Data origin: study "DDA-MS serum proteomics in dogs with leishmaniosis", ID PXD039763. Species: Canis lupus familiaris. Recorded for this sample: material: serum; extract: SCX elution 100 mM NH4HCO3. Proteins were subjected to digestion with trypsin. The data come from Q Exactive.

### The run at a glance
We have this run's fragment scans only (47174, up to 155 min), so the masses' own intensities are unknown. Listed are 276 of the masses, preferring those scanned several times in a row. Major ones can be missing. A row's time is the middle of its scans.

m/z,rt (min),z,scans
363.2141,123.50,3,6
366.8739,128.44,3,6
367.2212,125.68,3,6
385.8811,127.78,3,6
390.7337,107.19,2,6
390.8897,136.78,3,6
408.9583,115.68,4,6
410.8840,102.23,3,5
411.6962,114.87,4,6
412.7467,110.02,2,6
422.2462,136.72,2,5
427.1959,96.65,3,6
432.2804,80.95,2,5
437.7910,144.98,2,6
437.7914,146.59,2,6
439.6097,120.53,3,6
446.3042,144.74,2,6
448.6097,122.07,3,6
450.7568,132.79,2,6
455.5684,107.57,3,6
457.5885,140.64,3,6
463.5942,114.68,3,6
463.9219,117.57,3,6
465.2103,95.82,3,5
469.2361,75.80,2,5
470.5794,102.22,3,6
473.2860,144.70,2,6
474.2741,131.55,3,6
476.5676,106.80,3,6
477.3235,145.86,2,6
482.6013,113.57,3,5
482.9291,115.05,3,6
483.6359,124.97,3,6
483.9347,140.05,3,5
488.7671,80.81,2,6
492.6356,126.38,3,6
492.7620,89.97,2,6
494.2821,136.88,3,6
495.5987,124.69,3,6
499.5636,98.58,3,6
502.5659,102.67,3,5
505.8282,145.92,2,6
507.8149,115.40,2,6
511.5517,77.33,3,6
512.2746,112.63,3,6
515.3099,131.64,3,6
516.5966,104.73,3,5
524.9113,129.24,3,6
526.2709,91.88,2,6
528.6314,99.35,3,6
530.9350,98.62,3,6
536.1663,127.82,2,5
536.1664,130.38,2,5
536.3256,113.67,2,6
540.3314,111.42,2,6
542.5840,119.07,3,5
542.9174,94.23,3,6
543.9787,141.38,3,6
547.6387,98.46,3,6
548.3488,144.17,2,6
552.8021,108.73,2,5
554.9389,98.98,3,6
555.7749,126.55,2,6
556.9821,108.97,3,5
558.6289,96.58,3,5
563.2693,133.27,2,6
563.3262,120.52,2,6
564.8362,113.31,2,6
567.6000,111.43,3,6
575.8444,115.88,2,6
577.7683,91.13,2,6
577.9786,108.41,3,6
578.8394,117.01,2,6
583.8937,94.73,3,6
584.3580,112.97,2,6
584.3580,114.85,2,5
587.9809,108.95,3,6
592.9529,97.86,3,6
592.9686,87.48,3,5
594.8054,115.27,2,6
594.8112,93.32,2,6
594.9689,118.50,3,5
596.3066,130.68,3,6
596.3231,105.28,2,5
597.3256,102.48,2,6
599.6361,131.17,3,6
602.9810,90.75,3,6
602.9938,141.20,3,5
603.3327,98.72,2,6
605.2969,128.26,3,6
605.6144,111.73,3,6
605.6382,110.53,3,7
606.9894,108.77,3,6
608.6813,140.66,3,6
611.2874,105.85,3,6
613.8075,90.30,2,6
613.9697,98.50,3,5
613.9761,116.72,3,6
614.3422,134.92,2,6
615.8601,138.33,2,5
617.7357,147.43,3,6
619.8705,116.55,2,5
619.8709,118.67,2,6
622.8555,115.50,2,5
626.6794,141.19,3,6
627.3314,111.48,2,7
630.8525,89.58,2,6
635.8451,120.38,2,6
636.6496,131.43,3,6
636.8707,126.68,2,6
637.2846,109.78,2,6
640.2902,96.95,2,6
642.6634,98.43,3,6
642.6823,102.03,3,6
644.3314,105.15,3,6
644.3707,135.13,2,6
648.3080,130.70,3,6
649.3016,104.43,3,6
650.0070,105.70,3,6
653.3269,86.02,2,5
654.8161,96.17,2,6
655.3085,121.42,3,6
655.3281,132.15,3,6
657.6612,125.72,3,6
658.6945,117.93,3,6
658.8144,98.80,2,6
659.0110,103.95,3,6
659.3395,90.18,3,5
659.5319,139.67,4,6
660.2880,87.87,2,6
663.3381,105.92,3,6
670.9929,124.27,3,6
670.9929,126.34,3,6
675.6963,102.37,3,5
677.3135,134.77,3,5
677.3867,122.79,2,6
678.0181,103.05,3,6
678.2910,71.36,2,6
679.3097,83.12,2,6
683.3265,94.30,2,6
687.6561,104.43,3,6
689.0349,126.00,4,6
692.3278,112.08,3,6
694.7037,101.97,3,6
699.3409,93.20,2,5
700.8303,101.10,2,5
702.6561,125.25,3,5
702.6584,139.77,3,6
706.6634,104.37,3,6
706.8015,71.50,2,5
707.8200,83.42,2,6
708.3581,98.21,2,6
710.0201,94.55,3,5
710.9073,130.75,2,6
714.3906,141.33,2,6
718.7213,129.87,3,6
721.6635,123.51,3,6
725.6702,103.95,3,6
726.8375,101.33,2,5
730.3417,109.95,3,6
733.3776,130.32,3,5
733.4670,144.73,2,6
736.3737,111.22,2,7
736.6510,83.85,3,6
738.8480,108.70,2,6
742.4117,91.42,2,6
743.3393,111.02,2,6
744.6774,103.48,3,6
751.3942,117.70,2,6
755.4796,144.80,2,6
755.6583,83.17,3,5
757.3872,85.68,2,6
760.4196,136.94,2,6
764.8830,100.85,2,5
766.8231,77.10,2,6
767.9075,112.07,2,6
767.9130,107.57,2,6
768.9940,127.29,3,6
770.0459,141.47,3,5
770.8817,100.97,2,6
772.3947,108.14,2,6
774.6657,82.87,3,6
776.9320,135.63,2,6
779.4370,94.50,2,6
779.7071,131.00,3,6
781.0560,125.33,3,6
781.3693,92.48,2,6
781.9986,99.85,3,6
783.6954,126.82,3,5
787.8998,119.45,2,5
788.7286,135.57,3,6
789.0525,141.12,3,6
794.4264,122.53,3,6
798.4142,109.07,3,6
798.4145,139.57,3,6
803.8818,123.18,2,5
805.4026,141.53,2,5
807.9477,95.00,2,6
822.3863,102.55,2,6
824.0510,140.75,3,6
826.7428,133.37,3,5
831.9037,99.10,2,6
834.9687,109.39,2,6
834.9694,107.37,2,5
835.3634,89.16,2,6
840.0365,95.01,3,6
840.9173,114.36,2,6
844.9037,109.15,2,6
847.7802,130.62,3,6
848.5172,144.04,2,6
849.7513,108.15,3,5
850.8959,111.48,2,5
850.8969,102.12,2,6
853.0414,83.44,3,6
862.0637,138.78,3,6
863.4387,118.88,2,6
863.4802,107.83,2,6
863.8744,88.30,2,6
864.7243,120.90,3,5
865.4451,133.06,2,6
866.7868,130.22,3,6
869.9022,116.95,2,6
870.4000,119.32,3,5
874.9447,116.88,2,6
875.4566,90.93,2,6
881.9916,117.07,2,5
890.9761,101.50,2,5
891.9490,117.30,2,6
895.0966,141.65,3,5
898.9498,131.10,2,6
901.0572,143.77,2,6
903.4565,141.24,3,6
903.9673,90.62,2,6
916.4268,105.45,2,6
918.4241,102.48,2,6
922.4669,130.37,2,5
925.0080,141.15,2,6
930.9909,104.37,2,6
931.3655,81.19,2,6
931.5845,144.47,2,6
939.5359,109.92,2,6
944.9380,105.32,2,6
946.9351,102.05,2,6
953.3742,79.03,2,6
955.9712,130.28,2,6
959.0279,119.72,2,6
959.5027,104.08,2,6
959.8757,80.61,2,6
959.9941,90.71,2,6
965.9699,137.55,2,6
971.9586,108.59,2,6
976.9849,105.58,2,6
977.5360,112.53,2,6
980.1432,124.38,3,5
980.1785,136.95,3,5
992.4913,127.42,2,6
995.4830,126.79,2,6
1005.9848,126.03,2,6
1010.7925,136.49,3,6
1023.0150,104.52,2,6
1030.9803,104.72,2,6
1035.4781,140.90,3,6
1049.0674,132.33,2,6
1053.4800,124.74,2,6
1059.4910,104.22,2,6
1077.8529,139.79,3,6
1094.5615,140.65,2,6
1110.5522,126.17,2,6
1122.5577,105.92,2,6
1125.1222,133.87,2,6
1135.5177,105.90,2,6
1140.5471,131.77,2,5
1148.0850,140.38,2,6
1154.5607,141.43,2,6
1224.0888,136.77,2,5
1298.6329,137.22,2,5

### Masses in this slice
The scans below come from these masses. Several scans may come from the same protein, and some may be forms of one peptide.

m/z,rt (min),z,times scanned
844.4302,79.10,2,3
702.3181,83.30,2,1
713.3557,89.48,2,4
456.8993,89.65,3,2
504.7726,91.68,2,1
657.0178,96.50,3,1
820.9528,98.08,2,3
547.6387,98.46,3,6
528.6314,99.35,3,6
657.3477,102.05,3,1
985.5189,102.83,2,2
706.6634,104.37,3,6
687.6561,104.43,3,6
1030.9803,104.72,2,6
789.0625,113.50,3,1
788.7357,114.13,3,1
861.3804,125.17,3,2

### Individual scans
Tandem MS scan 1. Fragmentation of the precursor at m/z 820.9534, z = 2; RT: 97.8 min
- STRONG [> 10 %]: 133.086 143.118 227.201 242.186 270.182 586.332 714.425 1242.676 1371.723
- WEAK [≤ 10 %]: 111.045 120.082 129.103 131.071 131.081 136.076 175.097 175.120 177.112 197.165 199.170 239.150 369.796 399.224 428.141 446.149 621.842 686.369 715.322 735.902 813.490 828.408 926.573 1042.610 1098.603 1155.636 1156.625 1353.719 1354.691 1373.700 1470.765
Possible peptides:
#1 [Carbamidomethyl]-LVESGGDLVKPGGSLR [likely, 80%]
From: Ig-like domain-containing protein (A0A8I3P2N6), if the peptide is right
Ions assigned: {"143.12": "a1", "175.12": "y1", "242.19": "a2", "270.18": "b2", "399.22": "b3", "586.33": "y6", "621.84": "y13++", "686.37": "y14++", "714.43": "y7", "715.32": "b7", "735.90": "y15++", "813.49": "y8", "828.41": "b8", "926.57": "y9", "1155.64": "y12", "1242.68": "y13", "1353.72": "b14", "1354.69": "y14-NH3", "1371.72": "y14", "1470.77": "y15"}

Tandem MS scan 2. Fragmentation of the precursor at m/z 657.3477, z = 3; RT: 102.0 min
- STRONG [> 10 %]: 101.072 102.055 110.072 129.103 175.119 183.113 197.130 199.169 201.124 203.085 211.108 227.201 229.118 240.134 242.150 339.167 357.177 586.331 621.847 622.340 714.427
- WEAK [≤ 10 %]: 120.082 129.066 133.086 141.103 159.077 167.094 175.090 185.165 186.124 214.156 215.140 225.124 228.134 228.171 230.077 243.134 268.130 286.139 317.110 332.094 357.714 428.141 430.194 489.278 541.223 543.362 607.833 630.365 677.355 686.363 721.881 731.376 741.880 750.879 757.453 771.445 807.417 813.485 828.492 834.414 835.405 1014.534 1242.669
Possible peptides:
#1 EVQQ[Deamidated]VESGGELVKPGGSLR [likely, 80%]
#2 EVQQVESGGELVKPGGSLR picked at isotope +1 [unlikely, 5%]
Deamidation and a 13C precursor both add about 1 Da.
From: a variant or close relative of Ig-like domain-containing protein (A0A8I3P2N6)
Ions assigned, assuming the first: {"101.07": "Q immonium", "102.06": "a1", "175.12": "y1", "201.12": "a2", "211.11": "b2-H2O", "229.12": "b2", "339.17": "b3-H2O", "357.18": "b3", "357.71": "y7++", "489.28": "y5", "586.33": "y6", "714.43": "y7"}

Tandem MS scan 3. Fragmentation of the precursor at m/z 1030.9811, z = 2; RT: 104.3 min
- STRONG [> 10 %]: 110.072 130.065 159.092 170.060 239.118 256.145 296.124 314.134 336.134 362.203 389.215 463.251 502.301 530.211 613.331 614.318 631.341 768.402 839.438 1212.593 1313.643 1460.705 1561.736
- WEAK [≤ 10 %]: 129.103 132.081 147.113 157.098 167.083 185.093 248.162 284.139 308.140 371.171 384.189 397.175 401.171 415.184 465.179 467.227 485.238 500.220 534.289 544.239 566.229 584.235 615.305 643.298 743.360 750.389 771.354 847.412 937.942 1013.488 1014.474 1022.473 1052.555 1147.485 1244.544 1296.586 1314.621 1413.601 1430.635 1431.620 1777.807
Possible peptides:
#1 WPSETFTC[Carbamidomethyl]NVAHPATNTK [confident, 99%]
From: Ig-like domain-containing protein (A0A8I3P2N6)
Ions assigned: {"110.07": "H immonium", "129.10": "y1-H2O", "147.11": "y1", "157.10": "int PS-CO", "159.09": "W immonium", "167.08": "int PS-H2O", "185.09": "int PS", "248.16": "y2", "256.15": "a2", "284.14": "b2", "296.12": "int PSE-H2O", "314.13": "int PSE", "362.20": "y3", "371.17": "b3", "384.19": "int PATN", "415.18": "int PSET", "463.25": "y4", "485.24": "int PATNT", "500.22": "b4", "534.29": "y5", "613.33": "y6-H2O", "614.32": "y6-NH3", "631.34": "y6", "750.39": "y7-H2O", "768.40": "y7", "839.44": "y8", "937.94": "y17++", "1022.47": "parent-NH3++", "1052.56": "y10", "1212.59": "y11", "1296.59": "y12-NH3", "1313.64": "y12", "1413.60": "b12-NH3", "1430.64": "b12", "1460.71": "y13", "1561.74": "y14", "1777.81": "y16"}

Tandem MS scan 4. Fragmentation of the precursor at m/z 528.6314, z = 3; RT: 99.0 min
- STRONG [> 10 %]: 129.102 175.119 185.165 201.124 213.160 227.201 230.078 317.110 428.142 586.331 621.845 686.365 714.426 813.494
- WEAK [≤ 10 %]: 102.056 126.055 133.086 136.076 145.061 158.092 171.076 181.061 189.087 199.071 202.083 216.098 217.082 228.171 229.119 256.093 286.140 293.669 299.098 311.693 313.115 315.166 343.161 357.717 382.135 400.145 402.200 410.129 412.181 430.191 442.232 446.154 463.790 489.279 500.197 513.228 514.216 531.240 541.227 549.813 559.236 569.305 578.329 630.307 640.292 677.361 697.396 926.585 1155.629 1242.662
Possible peptides:
#1 LVESGGDLVKPGGSLR [probable, 85%]
#2 LVESGGDLVKPGGSIR [unlikely, 15%]
I/L variants: identical fragment masses.
From: Ig-like domain-containing protein (A0A8I3P2N6)
Ions assigned, assuming the first: {"102.06": "E immonium", "145.06": "int SG", "158.09": "y1-NH3", "175.12": "y1", "185.17": "a2", "189.09": "int ES-CO", "199.07": "int ES-H2O", "201.12": "int SL", "202.08": "int SGG", "213.16": "b2", "217.08": "int ES", "228.17": "int VK", "229.12": "int VE", "230.08": "int GGD", "286.14": "int GDL", "293.67": "y6++", "315.17": "int GGSL", "317.11": "int SGGD", "343.16": "int GGDL", "357.72": "y7++", "463.79": "y9++", "489.28": "y5", "549.81": "y11++", "569.31": "y6-NH3", "578.33": "y12++", "586.33": "y6", "621.85": "y13++", "640.29": "b7-H2O", "677.36": "y14-H2O++", "686.37": "y14++", "697.40": "y7-NH3", "714.43": "y7", "813.49": "y8", "926.59": "y9"}

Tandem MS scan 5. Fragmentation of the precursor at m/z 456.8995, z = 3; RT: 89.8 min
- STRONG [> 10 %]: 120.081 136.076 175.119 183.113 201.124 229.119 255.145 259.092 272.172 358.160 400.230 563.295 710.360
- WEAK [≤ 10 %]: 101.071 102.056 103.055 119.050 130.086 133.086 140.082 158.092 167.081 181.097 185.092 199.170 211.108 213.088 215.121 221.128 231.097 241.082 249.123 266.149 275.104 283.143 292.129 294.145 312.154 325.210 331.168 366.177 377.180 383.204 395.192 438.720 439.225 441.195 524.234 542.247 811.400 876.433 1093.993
Possible peptides:
#1 VEEVTTFYQPR [confident, 99%]
From: Pregnancy zone protein-like (LOC611458, A0A8P0NTM6)
Ions assigned: {"101.07": "Q immonium", "102.06": "E immonium", "120.08": "F immonium", "136.08": "Y immonium", "158.09": "y1-NH3", "175.12": "y1", "201.12": "a2", "211.11": "b2-H2O", "221.13": "int TF-CO", "229.12": "b2", "231.10": "int EE-CO", "241.08": "int EE-H2O", "249.12": "int TF", "255.15": "y2-NH3", "259.09": "int EE", "272.17": "y2", "292.13": "int YQ", "358.16": "b3", "383.20": "y3-NH3", "400.23": "y3", "439.23": "b4-H2O", "563.30": "y4", "710.36": "y5", "811.40": "y6"}

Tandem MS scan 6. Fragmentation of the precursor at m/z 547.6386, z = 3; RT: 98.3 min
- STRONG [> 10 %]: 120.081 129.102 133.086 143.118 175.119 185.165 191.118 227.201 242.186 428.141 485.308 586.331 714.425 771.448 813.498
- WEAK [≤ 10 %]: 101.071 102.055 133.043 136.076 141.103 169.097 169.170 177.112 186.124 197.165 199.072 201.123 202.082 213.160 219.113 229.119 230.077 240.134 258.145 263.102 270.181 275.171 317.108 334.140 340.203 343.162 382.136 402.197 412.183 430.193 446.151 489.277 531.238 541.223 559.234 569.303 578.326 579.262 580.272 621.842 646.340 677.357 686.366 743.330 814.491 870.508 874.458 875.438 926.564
Against scan 4, the neutral mass is about 57.02 Da heavier. The peaks in common include that scan's y5, y6, y7, y8, y9, y12++, y13++ and y14++. Shifted by that mass: scan 4's b2 to 270.18.
Possible peptides:
#1 [Carbamidomethyl]-LVESGGDLVKPGGSLR [likely, 65%]
From: Ig-like domain-containing protein (A0A8I3P2N6), if the peptide is right
Ions assigned: {"102.06": "E immonium", "143.12": "a1", "175.12": "y1", "202.08": "int SGG", "230.08": "int GGD", "240.13": "int GSL-H2O", "242.19": "a2", "258.15": "int GSL", "270.18": "b2", "317.11": "int SGGD", "343.16": "int GGDL", "489.28": "y5", "569.30": "y6-NH3", "578.33": "y12++", "586.33": "y6", "621.84": "y13++", "677.36": "b14++", "686.37": "y14++", "714.43": "y7", "813.50": "y8", "926.56": "y9"}

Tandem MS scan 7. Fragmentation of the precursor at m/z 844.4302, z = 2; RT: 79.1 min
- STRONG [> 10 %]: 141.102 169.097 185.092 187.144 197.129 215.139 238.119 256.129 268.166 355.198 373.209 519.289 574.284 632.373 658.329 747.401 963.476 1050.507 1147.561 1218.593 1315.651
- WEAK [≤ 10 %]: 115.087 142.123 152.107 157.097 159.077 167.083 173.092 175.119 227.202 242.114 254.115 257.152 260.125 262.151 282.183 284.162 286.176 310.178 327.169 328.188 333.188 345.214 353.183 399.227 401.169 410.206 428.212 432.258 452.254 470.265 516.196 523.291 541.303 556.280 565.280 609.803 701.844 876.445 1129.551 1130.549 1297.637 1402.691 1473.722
Possible peptides:
#1 LTASPAPSSEDLSVASR [confident, 99%]
From: Pregnancy zone protein-like (LOC611458, A0A8P0NTM6)
Ions assigned: {"141.10": "int PA-CO", "157.10": "int SP-CO", "159.08": "int AS", "167.08": "int SP-H2O", "169.10": "int PA", "173.09": "int TA", "175.12": "y1", "185.09": "int SP", "187.14": "a2", "197.13": "b2-H2O", "215.14": "b2", "238.12": "int ASP-H2O", "242.11": "int TAS-H2O", "256.13": "int ASP", "260.13": "int TAS", "262.15": "y2", "268.17": "b3-H2O", "286.18": "b3", "327.17": "int ASPA", "333.19": "y3", "345.21": "a4", "353.18": "int SPAP", "355.20": "b4-H2O", "373.21": "b4", "401.17": "int PSSE", "432.26": "y4", "452.25": "b5-H2O", "470.27": "b5", "516.20": "int PSSED", "519.29": "y5", "523.29": "b6-H2O", "541.30": "b6", "565.28": "y11-H2O++", "574.28": "y11++", "609.80": "y12++", "632.37": "y6", "658.33": "y13++", "701.84": "y14++", "747.40": "y7", "876.45": "y8", "963.48": "y9", "1050.51": "y10", "1129.55": "y11-H2O", "1130.55": "y11-H2O M+1", "1147.56": "y11", "1218.59": "y12", "1297.64": "y13-H2O", "1315.65": "y13", "1402.69": "y14", "1473.72": "y15"}

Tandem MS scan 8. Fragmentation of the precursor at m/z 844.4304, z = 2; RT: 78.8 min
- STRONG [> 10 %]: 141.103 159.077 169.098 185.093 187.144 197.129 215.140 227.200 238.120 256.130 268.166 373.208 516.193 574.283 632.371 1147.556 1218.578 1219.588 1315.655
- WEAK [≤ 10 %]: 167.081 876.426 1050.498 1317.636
The same precursor as scan 7 and at about the same time. Shared peaks include scan 7's b4, y6, y8, y10, y11, y11++, y12 and y13.
Possible peptides:
#1 LTASPAPSSEDLSVASR [probable, 90%]
From: Pregnancy zone protein-like (LOC611458, A0A8P0NTM6)
Ions assigned: {"141.10": "int PA-CO", "159.08": "int AS", "167.08": "int SP-H2O", "169.10": "int PA", "185.09": "int SP", "187.14": "a2", "197.13": "b2-H2O", "215.14": "b2", "238.12": "int ASP-H2O", "256.13": "int ASP", "268.17": "b3-H2O", "373.21": "b4", "516.19": "int PSSED", "574.28": "y11++", "632.37": "y6", "876.43": "y8", "1050.50": "y10", "1147.56": "y11", "1218.58": "y12", "1219.59": "y12 M+1", "1315.66": "y13"}

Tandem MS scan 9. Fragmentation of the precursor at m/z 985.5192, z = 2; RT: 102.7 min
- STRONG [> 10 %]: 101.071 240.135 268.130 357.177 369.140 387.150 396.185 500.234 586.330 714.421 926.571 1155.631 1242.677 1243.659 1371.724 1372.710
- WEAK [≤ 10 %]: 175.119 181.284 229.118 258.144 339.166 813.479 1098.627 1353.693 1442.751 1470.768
Possible peptides:
#1 EVQQVESGGELVKPGGSLR picked at isotope +1 [likely, 65%]
#2 EVQQ[Deamidated]VESGGELVKPGGSLR [unlikely, 25%]
Deamidation and a 13C precursor both add about 1 Da.
From: a variant or close relative of Ig-like domain-containing protein (A0A8I3P2N6)
Ions assigned, assuming the first: {"101.07": "Q immonium", "175.12": "y1", "229.12": "b2", "240.14": "int GSL-H2O", "258.14": "int GSL", "339.17": "b3-H2O", "357.18": "b3", "586.33": "y6", "714.42": "y7", "926.57": "y9"}

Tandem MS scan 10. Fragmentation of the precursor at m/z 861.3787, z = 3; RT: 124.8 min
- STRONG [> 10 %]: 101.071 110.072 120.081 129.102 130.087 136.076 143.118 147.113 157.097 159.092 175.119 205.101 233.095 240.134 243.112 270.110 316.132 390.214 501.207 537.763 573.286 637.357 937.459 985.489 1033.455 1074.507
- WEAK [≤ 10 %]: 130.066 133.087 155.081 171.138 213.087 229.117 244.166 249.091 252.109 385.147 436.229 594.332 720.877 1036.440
Possible peptides: unidentified

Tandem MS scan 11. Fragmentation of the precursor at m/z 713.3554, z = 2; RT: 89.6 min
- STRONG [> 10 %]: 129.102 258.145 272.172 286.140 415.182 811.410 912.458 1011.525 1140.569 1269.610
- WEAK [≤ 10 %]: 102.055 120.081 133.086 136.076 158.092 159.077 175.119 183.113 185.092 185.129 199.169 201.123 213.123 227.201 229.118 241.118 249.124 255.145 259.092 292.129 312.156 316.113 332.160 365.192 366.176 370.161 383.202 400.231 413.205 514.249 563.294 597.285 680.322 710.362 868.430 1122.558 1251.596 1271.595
Compared with scan 5, the neutral mass is about 57.02 Da heavier. Shared peaks include that scan's y1, y2, y3, y4, y5 and y6. Shifted by that mass: scan 5's b2 to 286.14, b3 to 415.18.
Possible peptides:
#1 [Carbamidomethyl]-VEEVTTFYQPR [likely, 80%]
#2 VE[Carbamidomethyl]EVTTFYQPR [unlikely, 5%]
Positional isomers that this scan does not fully resolve.
From: Pregnancy zone protein-like (LOC611458, A0A8P0NTM6)
Ions assigned, assuming the first: {"102.06": "E immonium", "120.08": "F immonium", "129.10": "a1", "136.08": "Y immonium", "158.09": "y1-NH3", "175.12": "y1", "183.11": "int VT-H2O", "201.12": "int VT", "229.12": "int EV", "249.12": "int TF", "255.15": "y2-NH3", "258.15": "a2", "259.09": "int EE", "272.17": "y2", "286.14": "b2", "292.13": "int YQ", "383.20": "y3-NH3", "400.23": "y3", "415.18": "b3", "514.25": "b4", "563.29": "y4", "597.29": "b5-H2O", "710.36": "y5", "811.41": "y6", "912.46": "y7", "1011.53": "y8", "1122.56": "y9-H2O", "1140.57": "y9", "1251.60": "b10", "1269.61": "y10"}

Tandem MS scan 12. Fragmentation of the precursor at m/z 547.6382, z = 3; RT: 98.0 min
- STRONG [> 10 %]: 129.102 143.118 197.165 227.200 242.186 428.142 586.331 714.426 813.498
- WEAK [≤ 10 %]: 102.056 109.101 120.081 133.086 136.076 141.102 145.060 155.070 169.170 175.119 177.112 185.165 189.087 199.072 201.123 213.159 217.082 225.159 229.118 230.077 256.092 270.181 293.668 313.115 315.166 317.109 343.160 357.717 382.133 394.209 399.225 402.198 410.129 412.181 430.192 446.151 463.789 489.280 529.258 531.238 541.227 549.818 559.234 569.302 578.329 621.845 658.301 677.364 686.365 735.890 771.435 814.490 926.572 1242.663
Relative to scan 4, the neutral mass is about 57.02 Da heavier. The peaks in common include that scan's y7++, y8, y9, y9++, y11++, y12++, y13++ and y14++. Moved by the same mass: that scan's b2 to 270.18.
Possible peptides:
#1 [Carbamidomethyl]-LVESGGDLVKPGGSLR [probable, 85%]
From: Ig-like domain-containing protein (A0A8I3P2N6)
Ions assigned: {"102.06": "E immonium", "143.12": "a1", "145.06": "int SG", "175.12": "y1", "185.17": "int LV-CO", "189.09": "int ES-CO", "199.07": "int ES-H2O", "201.12": "int SL", "213.16": "int LV", "217.08": "int ES", "229.12": "int VE", "230.08": "int GGD", "242.19": "a2", "270.18": "b2", "293.67": "y6++", "315.17": "int GGSL", "317.11": "int SGGD", "343.16": "int GGDL", "357.72": "y7++", "399.23": "b3", "463.79": "y9++", "489.28": "y5", "549.82": "y11++", "569.30": "y6-NH3", "578.33": "y12++", "586.33": "y6", "621.85": "y13++", "677.36": "b14++", "686.37": "y14++", "714.43": "y7", "735.89": "y15++", "813.50": "y8", "926.57": "y9", "1242.66": "y13"}

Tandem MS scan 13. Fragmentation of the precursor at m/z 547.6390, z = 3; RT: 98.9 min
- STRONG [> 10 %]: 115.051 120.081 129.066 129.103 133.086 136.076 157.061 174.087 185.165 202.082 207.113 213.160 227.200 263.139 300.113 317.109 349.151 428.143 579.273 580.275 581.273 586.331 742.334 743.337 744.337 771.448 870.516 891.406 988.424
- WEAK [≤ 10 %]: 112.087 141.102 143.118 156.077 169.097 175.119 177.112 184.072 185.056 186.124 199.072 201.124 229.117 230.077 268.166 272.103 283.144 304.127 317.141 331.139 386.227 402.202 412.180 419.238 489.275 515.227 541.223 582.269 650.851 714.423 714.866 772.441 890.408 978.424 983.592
Possible peptides:
#1 LVESGGDLVK[Carbamidomethyl]PGGSLR [possible, 40%]
From: Ig-like domain-containing protein (A0A8I3P2N6), if the peptide is right
Ions assigned: {"112.09": "R-NH3 immonium", "175.12": "y1", "184.07": "int SGG-H2O", "185.17": "a2", "202.08": "int SGG", "213.16": "b2", "230.08": "int GGD", "317.11": "int SGGD", "386.23": "y7++", "489.28": "y5", "586.33": "y6", "771.45": "y7", "870.52": "y8", "983.59": "y9"}

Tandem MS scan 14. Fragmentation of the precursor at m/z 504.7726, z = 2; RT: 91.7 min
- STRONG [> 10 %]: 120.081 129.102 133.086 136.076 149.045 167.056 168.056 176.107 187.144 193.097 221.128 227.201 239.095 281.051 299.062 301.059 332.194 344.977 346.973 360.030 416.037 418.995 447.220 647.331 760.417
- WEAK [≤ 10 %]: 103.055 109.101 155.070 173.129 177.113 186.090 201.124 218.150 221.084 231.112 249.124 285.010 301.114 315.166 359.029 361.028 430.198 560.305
Possible peptides:
#1 FTISIDNAK [confident, 99%]
From: a variant or close relative of Ig-like domain-containing protein (A0A8I3P2N6)
Ions assigned: {"120.08": "F immonium", "129.10": "y1-H2O", "201.12": "y2-NH3", "218.15": "y2", "221.13": "a2", "231.11": "b2-H2O", "249.12": "b2", "301.11": "int DNA", "315.17": "y3-NH3", "332.19": "y3", "430.20": "y4-NH3", "447.22": "y4", "560.31": "y5", "647.33": "y6", "760.42": "y7"}

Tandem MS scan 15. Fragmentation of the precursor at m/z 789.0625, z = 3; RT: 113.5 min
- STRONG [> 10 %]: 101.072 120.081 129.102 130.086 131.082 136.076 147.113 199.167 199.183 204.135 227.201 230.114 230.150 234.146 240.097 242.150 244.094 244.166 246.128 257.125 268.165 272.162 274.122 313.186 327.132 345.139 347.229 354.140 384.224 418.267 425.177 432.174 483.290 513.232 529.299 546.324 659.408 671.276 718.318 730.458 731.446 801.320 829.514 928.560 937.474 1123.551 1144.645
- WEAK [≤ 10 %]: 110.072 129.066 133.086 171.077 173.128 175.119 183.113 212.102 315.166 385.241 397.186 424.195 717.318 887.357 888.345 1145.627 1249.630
Possible peptides:
#1 QQNAN[Deamidated]GGFSSTQDTVVALQALSK [probable, 90%]
From: Pregnancy zone protein-like (LOC611458, A0A8P0NTM6)
Ions assigned: {"101.07": "a1", "120.08": "F immonium", "129.10": "y1-H2O", "130.09": "y1-NH3", "147.11": "y1", "212.10": "int TQ-H2O", "230.11": "int TQ", "234.15": "y2", "240.10": "b2-NH3", "242.15": "int LQ", "244.09": "int QD", "257.13": "b2", "272.16": "int ALS", "313.19": "int ALQ", "327.13": "int TQD-H2O", "345.14": "int TQD", "347.23": "y3", "354.14": "b3-NH3", "384.22": "int ALQA", "418.27": "y4", "424.20": "b4-H2O", "425.18": "b4-NH3", "432.17": "int STQD", "529.30": "y5-NH3", "546.32": "y5", "659.41": "y6", "671.28": "b7", "801.32": "b8-NH3", "829.51": "y8", "887.36": "b9-H2O", "888.35": "b9-NH3", "1144.65": "y11"}

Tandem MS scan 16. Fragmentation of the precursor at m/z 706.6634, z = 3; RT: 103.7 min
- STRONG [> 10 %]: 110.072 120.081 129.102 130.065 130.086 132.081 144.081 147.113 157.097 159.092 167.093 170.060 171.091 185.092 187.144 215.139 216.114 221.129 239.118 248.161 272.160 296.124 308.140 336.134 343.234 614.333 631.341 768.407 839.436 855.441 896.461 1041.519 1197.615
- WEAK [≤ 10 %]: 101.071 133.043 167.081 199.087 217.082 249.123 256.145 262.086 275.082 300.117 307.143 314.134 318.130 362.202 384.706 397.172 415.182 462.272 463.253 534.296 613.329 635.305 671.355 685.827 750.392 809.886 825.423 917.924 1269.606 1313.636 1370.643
Possible peptides: no confident match

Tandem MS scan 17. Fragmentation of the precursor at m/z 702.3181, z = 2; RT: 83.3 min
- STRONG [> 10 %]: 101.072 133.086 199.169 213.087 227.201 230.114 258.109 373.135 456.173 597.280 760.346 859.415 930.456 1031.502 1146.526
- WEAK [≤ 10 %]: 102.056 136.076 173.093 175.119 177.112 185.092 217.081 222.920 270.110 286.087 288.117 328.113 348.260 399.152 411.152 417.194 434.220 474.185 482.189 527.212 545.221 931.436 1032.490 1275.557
Possible peptides:
#1 [Carbamidomethyl]-AEDTAVYYC[Carbamidomethyl]VR [likely, 80%]
#2 AE[Carbamidomethyl]DTAVYYC[Carbamidomethyl]VR [unlikely, 5%]
Positional isomers that this scan does not fully resolve.
From: a variant or close relative of Ig-like domain-containing protein (A0A8I3P2N6)
Ions assigned, assuming the first: {"101.07": "a1", "102.06": "E immonium", "136.08": "Y immonium", "173.09": "int TA", "175.12": "y1", "217.08": "int DT", "230.11": "a2", "258.11": "b2", "270.11": "int DTA-H2O", "288.12": "int DTA", "373.14": "b3", "417.19": "y3-NH3", "434.22": "y3", "456.17": "b4-H2O", "474.19": "b4", "527.21": "b5-H2O", "545.22": "b5", "597.28": "y4", "760.35": "y5", "859.42": "y6", "930.46": "y7", "1031.50": "y8", "1146.53": "y9", "1275.56": "y10"}

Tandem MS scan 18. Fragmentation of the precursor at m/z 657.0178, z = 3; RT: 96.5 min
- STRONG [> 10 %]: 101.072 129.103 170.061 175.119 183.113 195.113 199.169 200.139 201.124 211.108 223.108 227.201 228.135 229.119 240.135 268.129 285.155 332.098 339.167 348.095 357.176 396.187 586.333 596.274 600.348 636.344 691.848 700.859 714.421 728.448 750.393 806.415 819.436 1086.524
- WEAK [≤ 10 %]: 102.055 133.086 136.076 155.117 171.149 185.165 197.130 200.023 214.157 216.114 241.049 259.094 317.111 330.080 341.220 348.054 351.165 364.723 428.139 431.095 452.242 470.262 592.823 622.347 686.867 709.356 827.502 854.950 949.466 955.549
Possible peptides:
#1 EVQQVESGGELVKPGGSLR [probable, 90%]
From: a variant or close relative of Ig-like domain-containing protein (A0A8I3P2N6)
Ions assigned: {"101.07": "Q immonium", "102.06": "a1", "175.12": "y1", "201.12": "a2", "211.11": "b2-H2O", "229.12": "b2", "285.16": "y6-NH3++", "339.17": "b3-H2O", "357.18": "b3", "586.33": "y6", "714.42": "y7"}

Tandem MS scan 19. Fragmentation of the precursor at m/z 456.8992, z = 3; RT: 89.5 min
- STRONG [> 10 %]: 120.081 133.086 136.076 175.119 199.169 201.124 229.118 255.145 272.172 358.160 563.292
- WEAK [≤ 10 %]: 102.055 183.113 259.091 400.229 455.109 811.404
Same precursor as scan 5 and at about the same time. The peaks in common include scan 5's b2, b3, y1, y2, y3, y4 and y6.
Possible peptides:
#1 VEEVTTFYQPR [confident, 99%]
From: Pregnancy zone protein-like (LOC611458, A0A8P0NTM6)
Ions assigned: {"102.06": "E immonium", "120.08": "F immonium", "136.08": "Y immonium", "175.12": "y1", "201.12": "a2", "229.12": "b2", "255.15": "y2-NH3", "259.09": "int EE", "272.17": "y2", "358.16": "b3", "400.23": "y3", "563.29": "y4", "811.40": "y6"}

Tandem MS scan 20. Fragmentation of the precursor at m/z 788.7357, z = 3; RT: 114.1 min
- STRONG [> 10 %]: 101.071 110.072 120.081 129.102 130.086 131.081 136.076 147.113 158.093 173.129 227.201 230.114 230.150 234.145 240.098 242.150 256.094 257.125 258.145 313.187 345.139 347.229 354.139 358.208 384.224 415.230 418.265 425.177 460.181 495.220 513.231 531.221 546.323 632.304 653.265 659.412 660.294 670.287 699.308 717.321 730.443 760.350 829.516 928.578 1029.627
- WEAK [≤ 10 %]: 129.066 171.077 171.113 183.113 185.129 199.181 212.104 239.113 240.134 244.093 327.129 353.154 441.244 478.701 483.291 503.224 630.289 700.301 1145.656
Compared with scan 15, this peptide measures about 0.98 Da lighter. The peaks in common include scan 15's b2, y1, y2, y3, y4, y5, y6 and y8. Shifted by that mass: scan 15's b7 to 670.29.
Possible peptides:
#1 QQNANGGFSSTQDTVVALQALSK [confident, 99%]
From: Pregnancy zone protein-like (LOC611458, A0A8P0NTM6)
Ions assigned: {"101.07": "a1", "120.08": "F immonium", "129.10": "y1-H2O", "130.09": "y1-NH3", "147.11": "y1", "171.11": "int VA", "185.13": "int AL", "212.10": "int TQ-H2O", "230.11": "int TQ", "234.15": "y2", "239.11": "b2-H2O", "240.10": "b2-NH3", "242.15": "int LQ", "244.09": "int QD", "257.13": "b2", "313.19": "int ALQ", "327.13": "int TQD-H2O", "345.14": "int TQD", "347.23": "y3", "353.15": "b3-H2O", "354.14": "b3-NH3", "384.22": "int ALQA", "418.27": "y4", "425.18": "b4-NH3", "546.32": "y5", "653.27": "b7-NH3", "659.41": "y6", "670.29": "b7", "730.44": "y7", "829.52": "y8", "928.58": "y9", "1029.63": "y10"}

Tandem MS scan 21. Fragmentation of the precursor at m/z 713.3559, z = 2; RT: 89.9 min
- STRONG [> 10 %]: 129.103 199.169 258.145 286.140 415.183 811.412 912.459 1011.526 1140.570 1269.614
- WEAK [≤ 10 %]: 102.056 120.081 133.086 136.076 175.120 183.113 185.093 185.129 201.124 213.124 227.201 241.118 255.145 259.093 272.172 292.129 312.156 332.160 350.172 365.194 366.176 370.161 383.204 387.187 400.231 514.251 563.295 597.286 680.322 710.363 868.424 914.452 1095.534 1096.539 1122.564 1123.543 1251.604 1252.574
Against scan 5, this peptide measures about 57.02 Da heavier. Shared peaks include that scan's y1, y2, y3, y4, y5 and y6. Moved by the same mass: scan 5's b2 to 286.14, b3 to 415.18.
Possible peptides:
#1 [Carbamidomethyl]-VEEVTTFYQPR [likely, 75%]
#2 VE[Carbamidomethyl]EVTTFYQPR [unlikely, 5%]
Positional isomers that this scan does not fully resolve.
From: Pregnancy zone protein-like (LOC611458, A0A8P0NTM6), if the peptide is right
Ions assigned, assuming the first: {"102.06": "E immonium", "120.08": "F immonium", "129.10": "a1", "136.08": "Y immonium", "175.12": "y1", "183.11": "int VT-H2O", "201.12": "int VT", "255.15": "y2-NH3", "258.15": "a2", "259.09": "int EE", "272.17": "y2", "286.14": "b2", "292.13": "int YQ", "332.16": "int TTF-H2O", "350.17": "int TTF", "383.20": "y3-NH3", "387.19": "a3", "400.23": "y3", "415.18": "b3", "514.25": "b4", "563.30": "y4", "597.29": "b5-H2O", "710.36": "y5", "811.41": "y6", "912.46": "y7", "1011.53": "y8", "1122.56": "y9-H2O", "1123.54": "y9-NH3", "1140.57": "y9", "1269.61": "y10"}

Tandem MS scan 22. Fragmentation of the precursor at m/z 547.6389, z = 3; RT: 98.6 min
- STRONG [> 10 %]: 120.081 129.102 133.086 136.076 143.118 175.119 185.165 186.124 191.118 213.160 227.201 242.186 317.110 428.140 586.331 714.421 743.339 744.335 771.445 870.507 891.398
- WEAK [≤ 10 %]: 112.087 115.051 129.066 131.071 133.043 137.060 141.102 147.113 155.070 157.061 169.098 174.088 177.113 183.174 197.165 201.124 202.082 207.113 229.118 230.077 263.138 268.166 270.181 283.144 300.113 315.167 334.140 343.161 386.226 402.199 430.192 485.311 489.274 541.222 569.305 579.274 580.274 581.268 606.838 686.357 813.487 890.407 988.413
Possible peptides:
#1 LVESGGDLVK[Carbamidomethyl]PGGSLR [unlikely, 35%]
From: Ig-like domain-containing protein (A0A8I3P2N6), if the peptide is right
Ions assigned: {"112.09": "R-NH3 immonium", "175.12": "y1", "185.17": "a2", "202.08": "int SGG", "213.16": "b2", "230.08": "int GGD", "315.17": "int GGSL", "317.11": "int SGGD", "343.16": "int GGDL", "386.23": "y7++", "489.27": "y5", "569.31": "y6-NH3", "586.33": "y6", "606.84": "y12++", "771.45": "y7", "870.51": "y8"}

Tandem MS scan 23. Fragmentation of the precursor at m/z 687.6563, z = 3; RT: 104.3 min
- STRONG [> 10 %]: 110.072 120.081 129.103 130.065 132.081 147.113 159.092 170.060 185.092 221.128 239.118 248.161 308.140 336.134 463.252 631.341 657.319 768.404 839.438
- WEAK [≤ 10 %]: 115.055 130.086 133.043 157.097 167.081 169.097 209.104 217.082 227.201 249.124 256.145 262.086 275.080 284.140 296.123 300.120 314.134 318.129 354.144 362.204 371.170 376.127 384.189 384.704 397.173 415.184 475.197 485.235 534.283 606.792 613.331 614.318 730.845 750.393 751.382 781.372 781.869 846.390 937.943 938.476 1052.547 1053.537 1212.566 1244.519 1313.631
Same neutral mass as scan 3, in a different charge state and at about the same time. The peaks in common include that scan's y4, y5, y6, y7, y8, y10, y12 and y17++.
Possible peptides:
#1 WPSETFTC[Carbamidomethyl]NVAHPATNTK [confident, 99%]
From: Ig-like domain-containing protein (A0A8I3P2N6)
Ions assigned: {"110.07": "H immonium", "120.08": "F immonium", "129.10": "y1-H2O", "130.09": "y1-NH3", "133.04": "C(cam) immonium", "147.11": "y1", "157.10": "int PS-CO", "159.09": "W immonium", "167.08": "int PS-H2O", "169.10": "int PA", "185.09": "int PS", "209.10": "int AH", "217.08": "int SE", "221.13": "int TF-CO", "248.16": "y2", "249.12": "int TF", "256.15": "a2", "262.09": "int TC[Carbamidomethyl]", "275.08": "int C[Carbamidomethyl]N", "284.14": "b2", "296.12": "int PSE-H2O", "300.12": "int SET-H2O", "314.13": "int PSE", "318.13": "int SET", "362.20": "y3", "371.17": "b3", "376.13": "int TC[Carbamidomethyl]N", "384.19": "int PATN", "384.70": "y7++", "415.18": "int PSET", "463.25": "y4", "475.20": "int TC[Carbamidomethyl]NV", "485.24": "int PATNT", "534.28": "y5", "606.79": "y11++", "613.33": "y6-H2O", "614.32": "y6-NH3", "631.34": "y6", "657.32": "y12++", "730.85": "y13++", "750.39": "y7-H2O", "751.38": "y7-NH3", "768.40": "y7", "781.37": "y14++", "781.87": "y14++ M+1", "839.44": "y8", "937.94": "y17++", "1052.55": "y10", "1212.57": "y11", "1313.63": "y12"}

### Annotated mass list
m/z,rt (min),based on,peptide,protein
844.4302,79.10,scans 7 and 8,LTASPAPSSEDLSVASR,Pregnancy zone protein-like (A0A8P0NTM6)
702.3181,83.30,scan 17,[Carbamidomethyl]-AEDTAVYYC[Carbamidomethyl]VR (site uncertain),a variant or close relative of Ig-like domain-containing protein (A0A8I3P2N6)
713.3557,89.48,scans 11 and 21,[Carbamidomethyl]-VEEVTTFYQPR (site uncertain),Pregnancy zone protein-like (A0A8P0NTM6)
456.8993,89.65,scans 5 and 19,VEEVTTFYQPR,Pregnancy zone protein-like (A0A8P0NTM6)
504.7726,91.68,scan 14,FTISIDNAK,a variant or close relative of Ig-like domain-containing protein (A0A8I3P2N6)
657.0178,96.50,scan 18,EVQQVESGGELVKPGGSLR,a variant or close relative of Ig-like domain-containing protein (A0A8I3P2N6)
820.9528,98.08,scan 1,[Carbamidomethyl]-LVESGGDLVKPGGSLR (uncertain),"Ig-like domain-containing protein (A0A8I3P2N6), if the peptide is right"
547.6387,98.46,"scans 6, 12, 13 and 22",[Carbamidomethyl]-LVESGGDLVKPGGSLR,Ig-like domain-containing protein (A0A8I3P2N6)
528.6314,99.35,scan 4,LVESGGDLVKPGGSLR,Ig-like domain-containing protein (A0A8I3P2N6)
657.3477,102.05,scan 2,EVQQ[Deamidated]VESGGELVKPGGSLR (uncertain),a variant or close relative of Ig-like domain-containing protein (A0A8I3P2N6)
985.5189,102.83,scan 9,EVQQVESGGELVKPGGSLR picked at isotope +1 (uncertain),a variant or close relative of Ig-like domain-containing protein (A0A8I3P2N6)
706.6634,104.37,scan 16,unknown,-
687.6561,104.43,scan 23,WPSETFTC[Carbamidomethyl]NVAHPATNTK,Ig-like domain-containing protein (A0A8I3P2N6)
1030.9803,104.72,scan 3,WPSETFTC[Carbamidomethyl]NVAHPATNTK,Ig-like domain-containing protein (A0A8I3P2N6)
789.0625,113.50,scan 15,QQNAN[Deamidated]GGFSSTQDTVVALQALSK,Pregnancy zone protein-like (A0A8P0NTM6)
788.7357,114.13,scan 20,QQNANGGFSSTQDTVVALQALSK,Pregnancy zone protein-like (A0A8P0NTM6)
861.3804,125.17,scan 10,unknown,-

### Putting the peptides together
- Scans 2, 3, 4, 9, 12, 14, 17, 18 and 23: 5 peptides of Ig-like domain-containing protein (A0A8I3P2N6) or of its close relatives. Scans 1, 6, 13 and 22 may belong here too.
- Scans 5, 7, 8, 11, 15, 19 and 20: 3 peptides of Pregnancy zone protein-like (LOC611458, A0A8P0NTM6). These scans cover residues 1191-1201, 1218-1234 and 1242-1264 of its 1478 residues. Scan 21 may belong here too.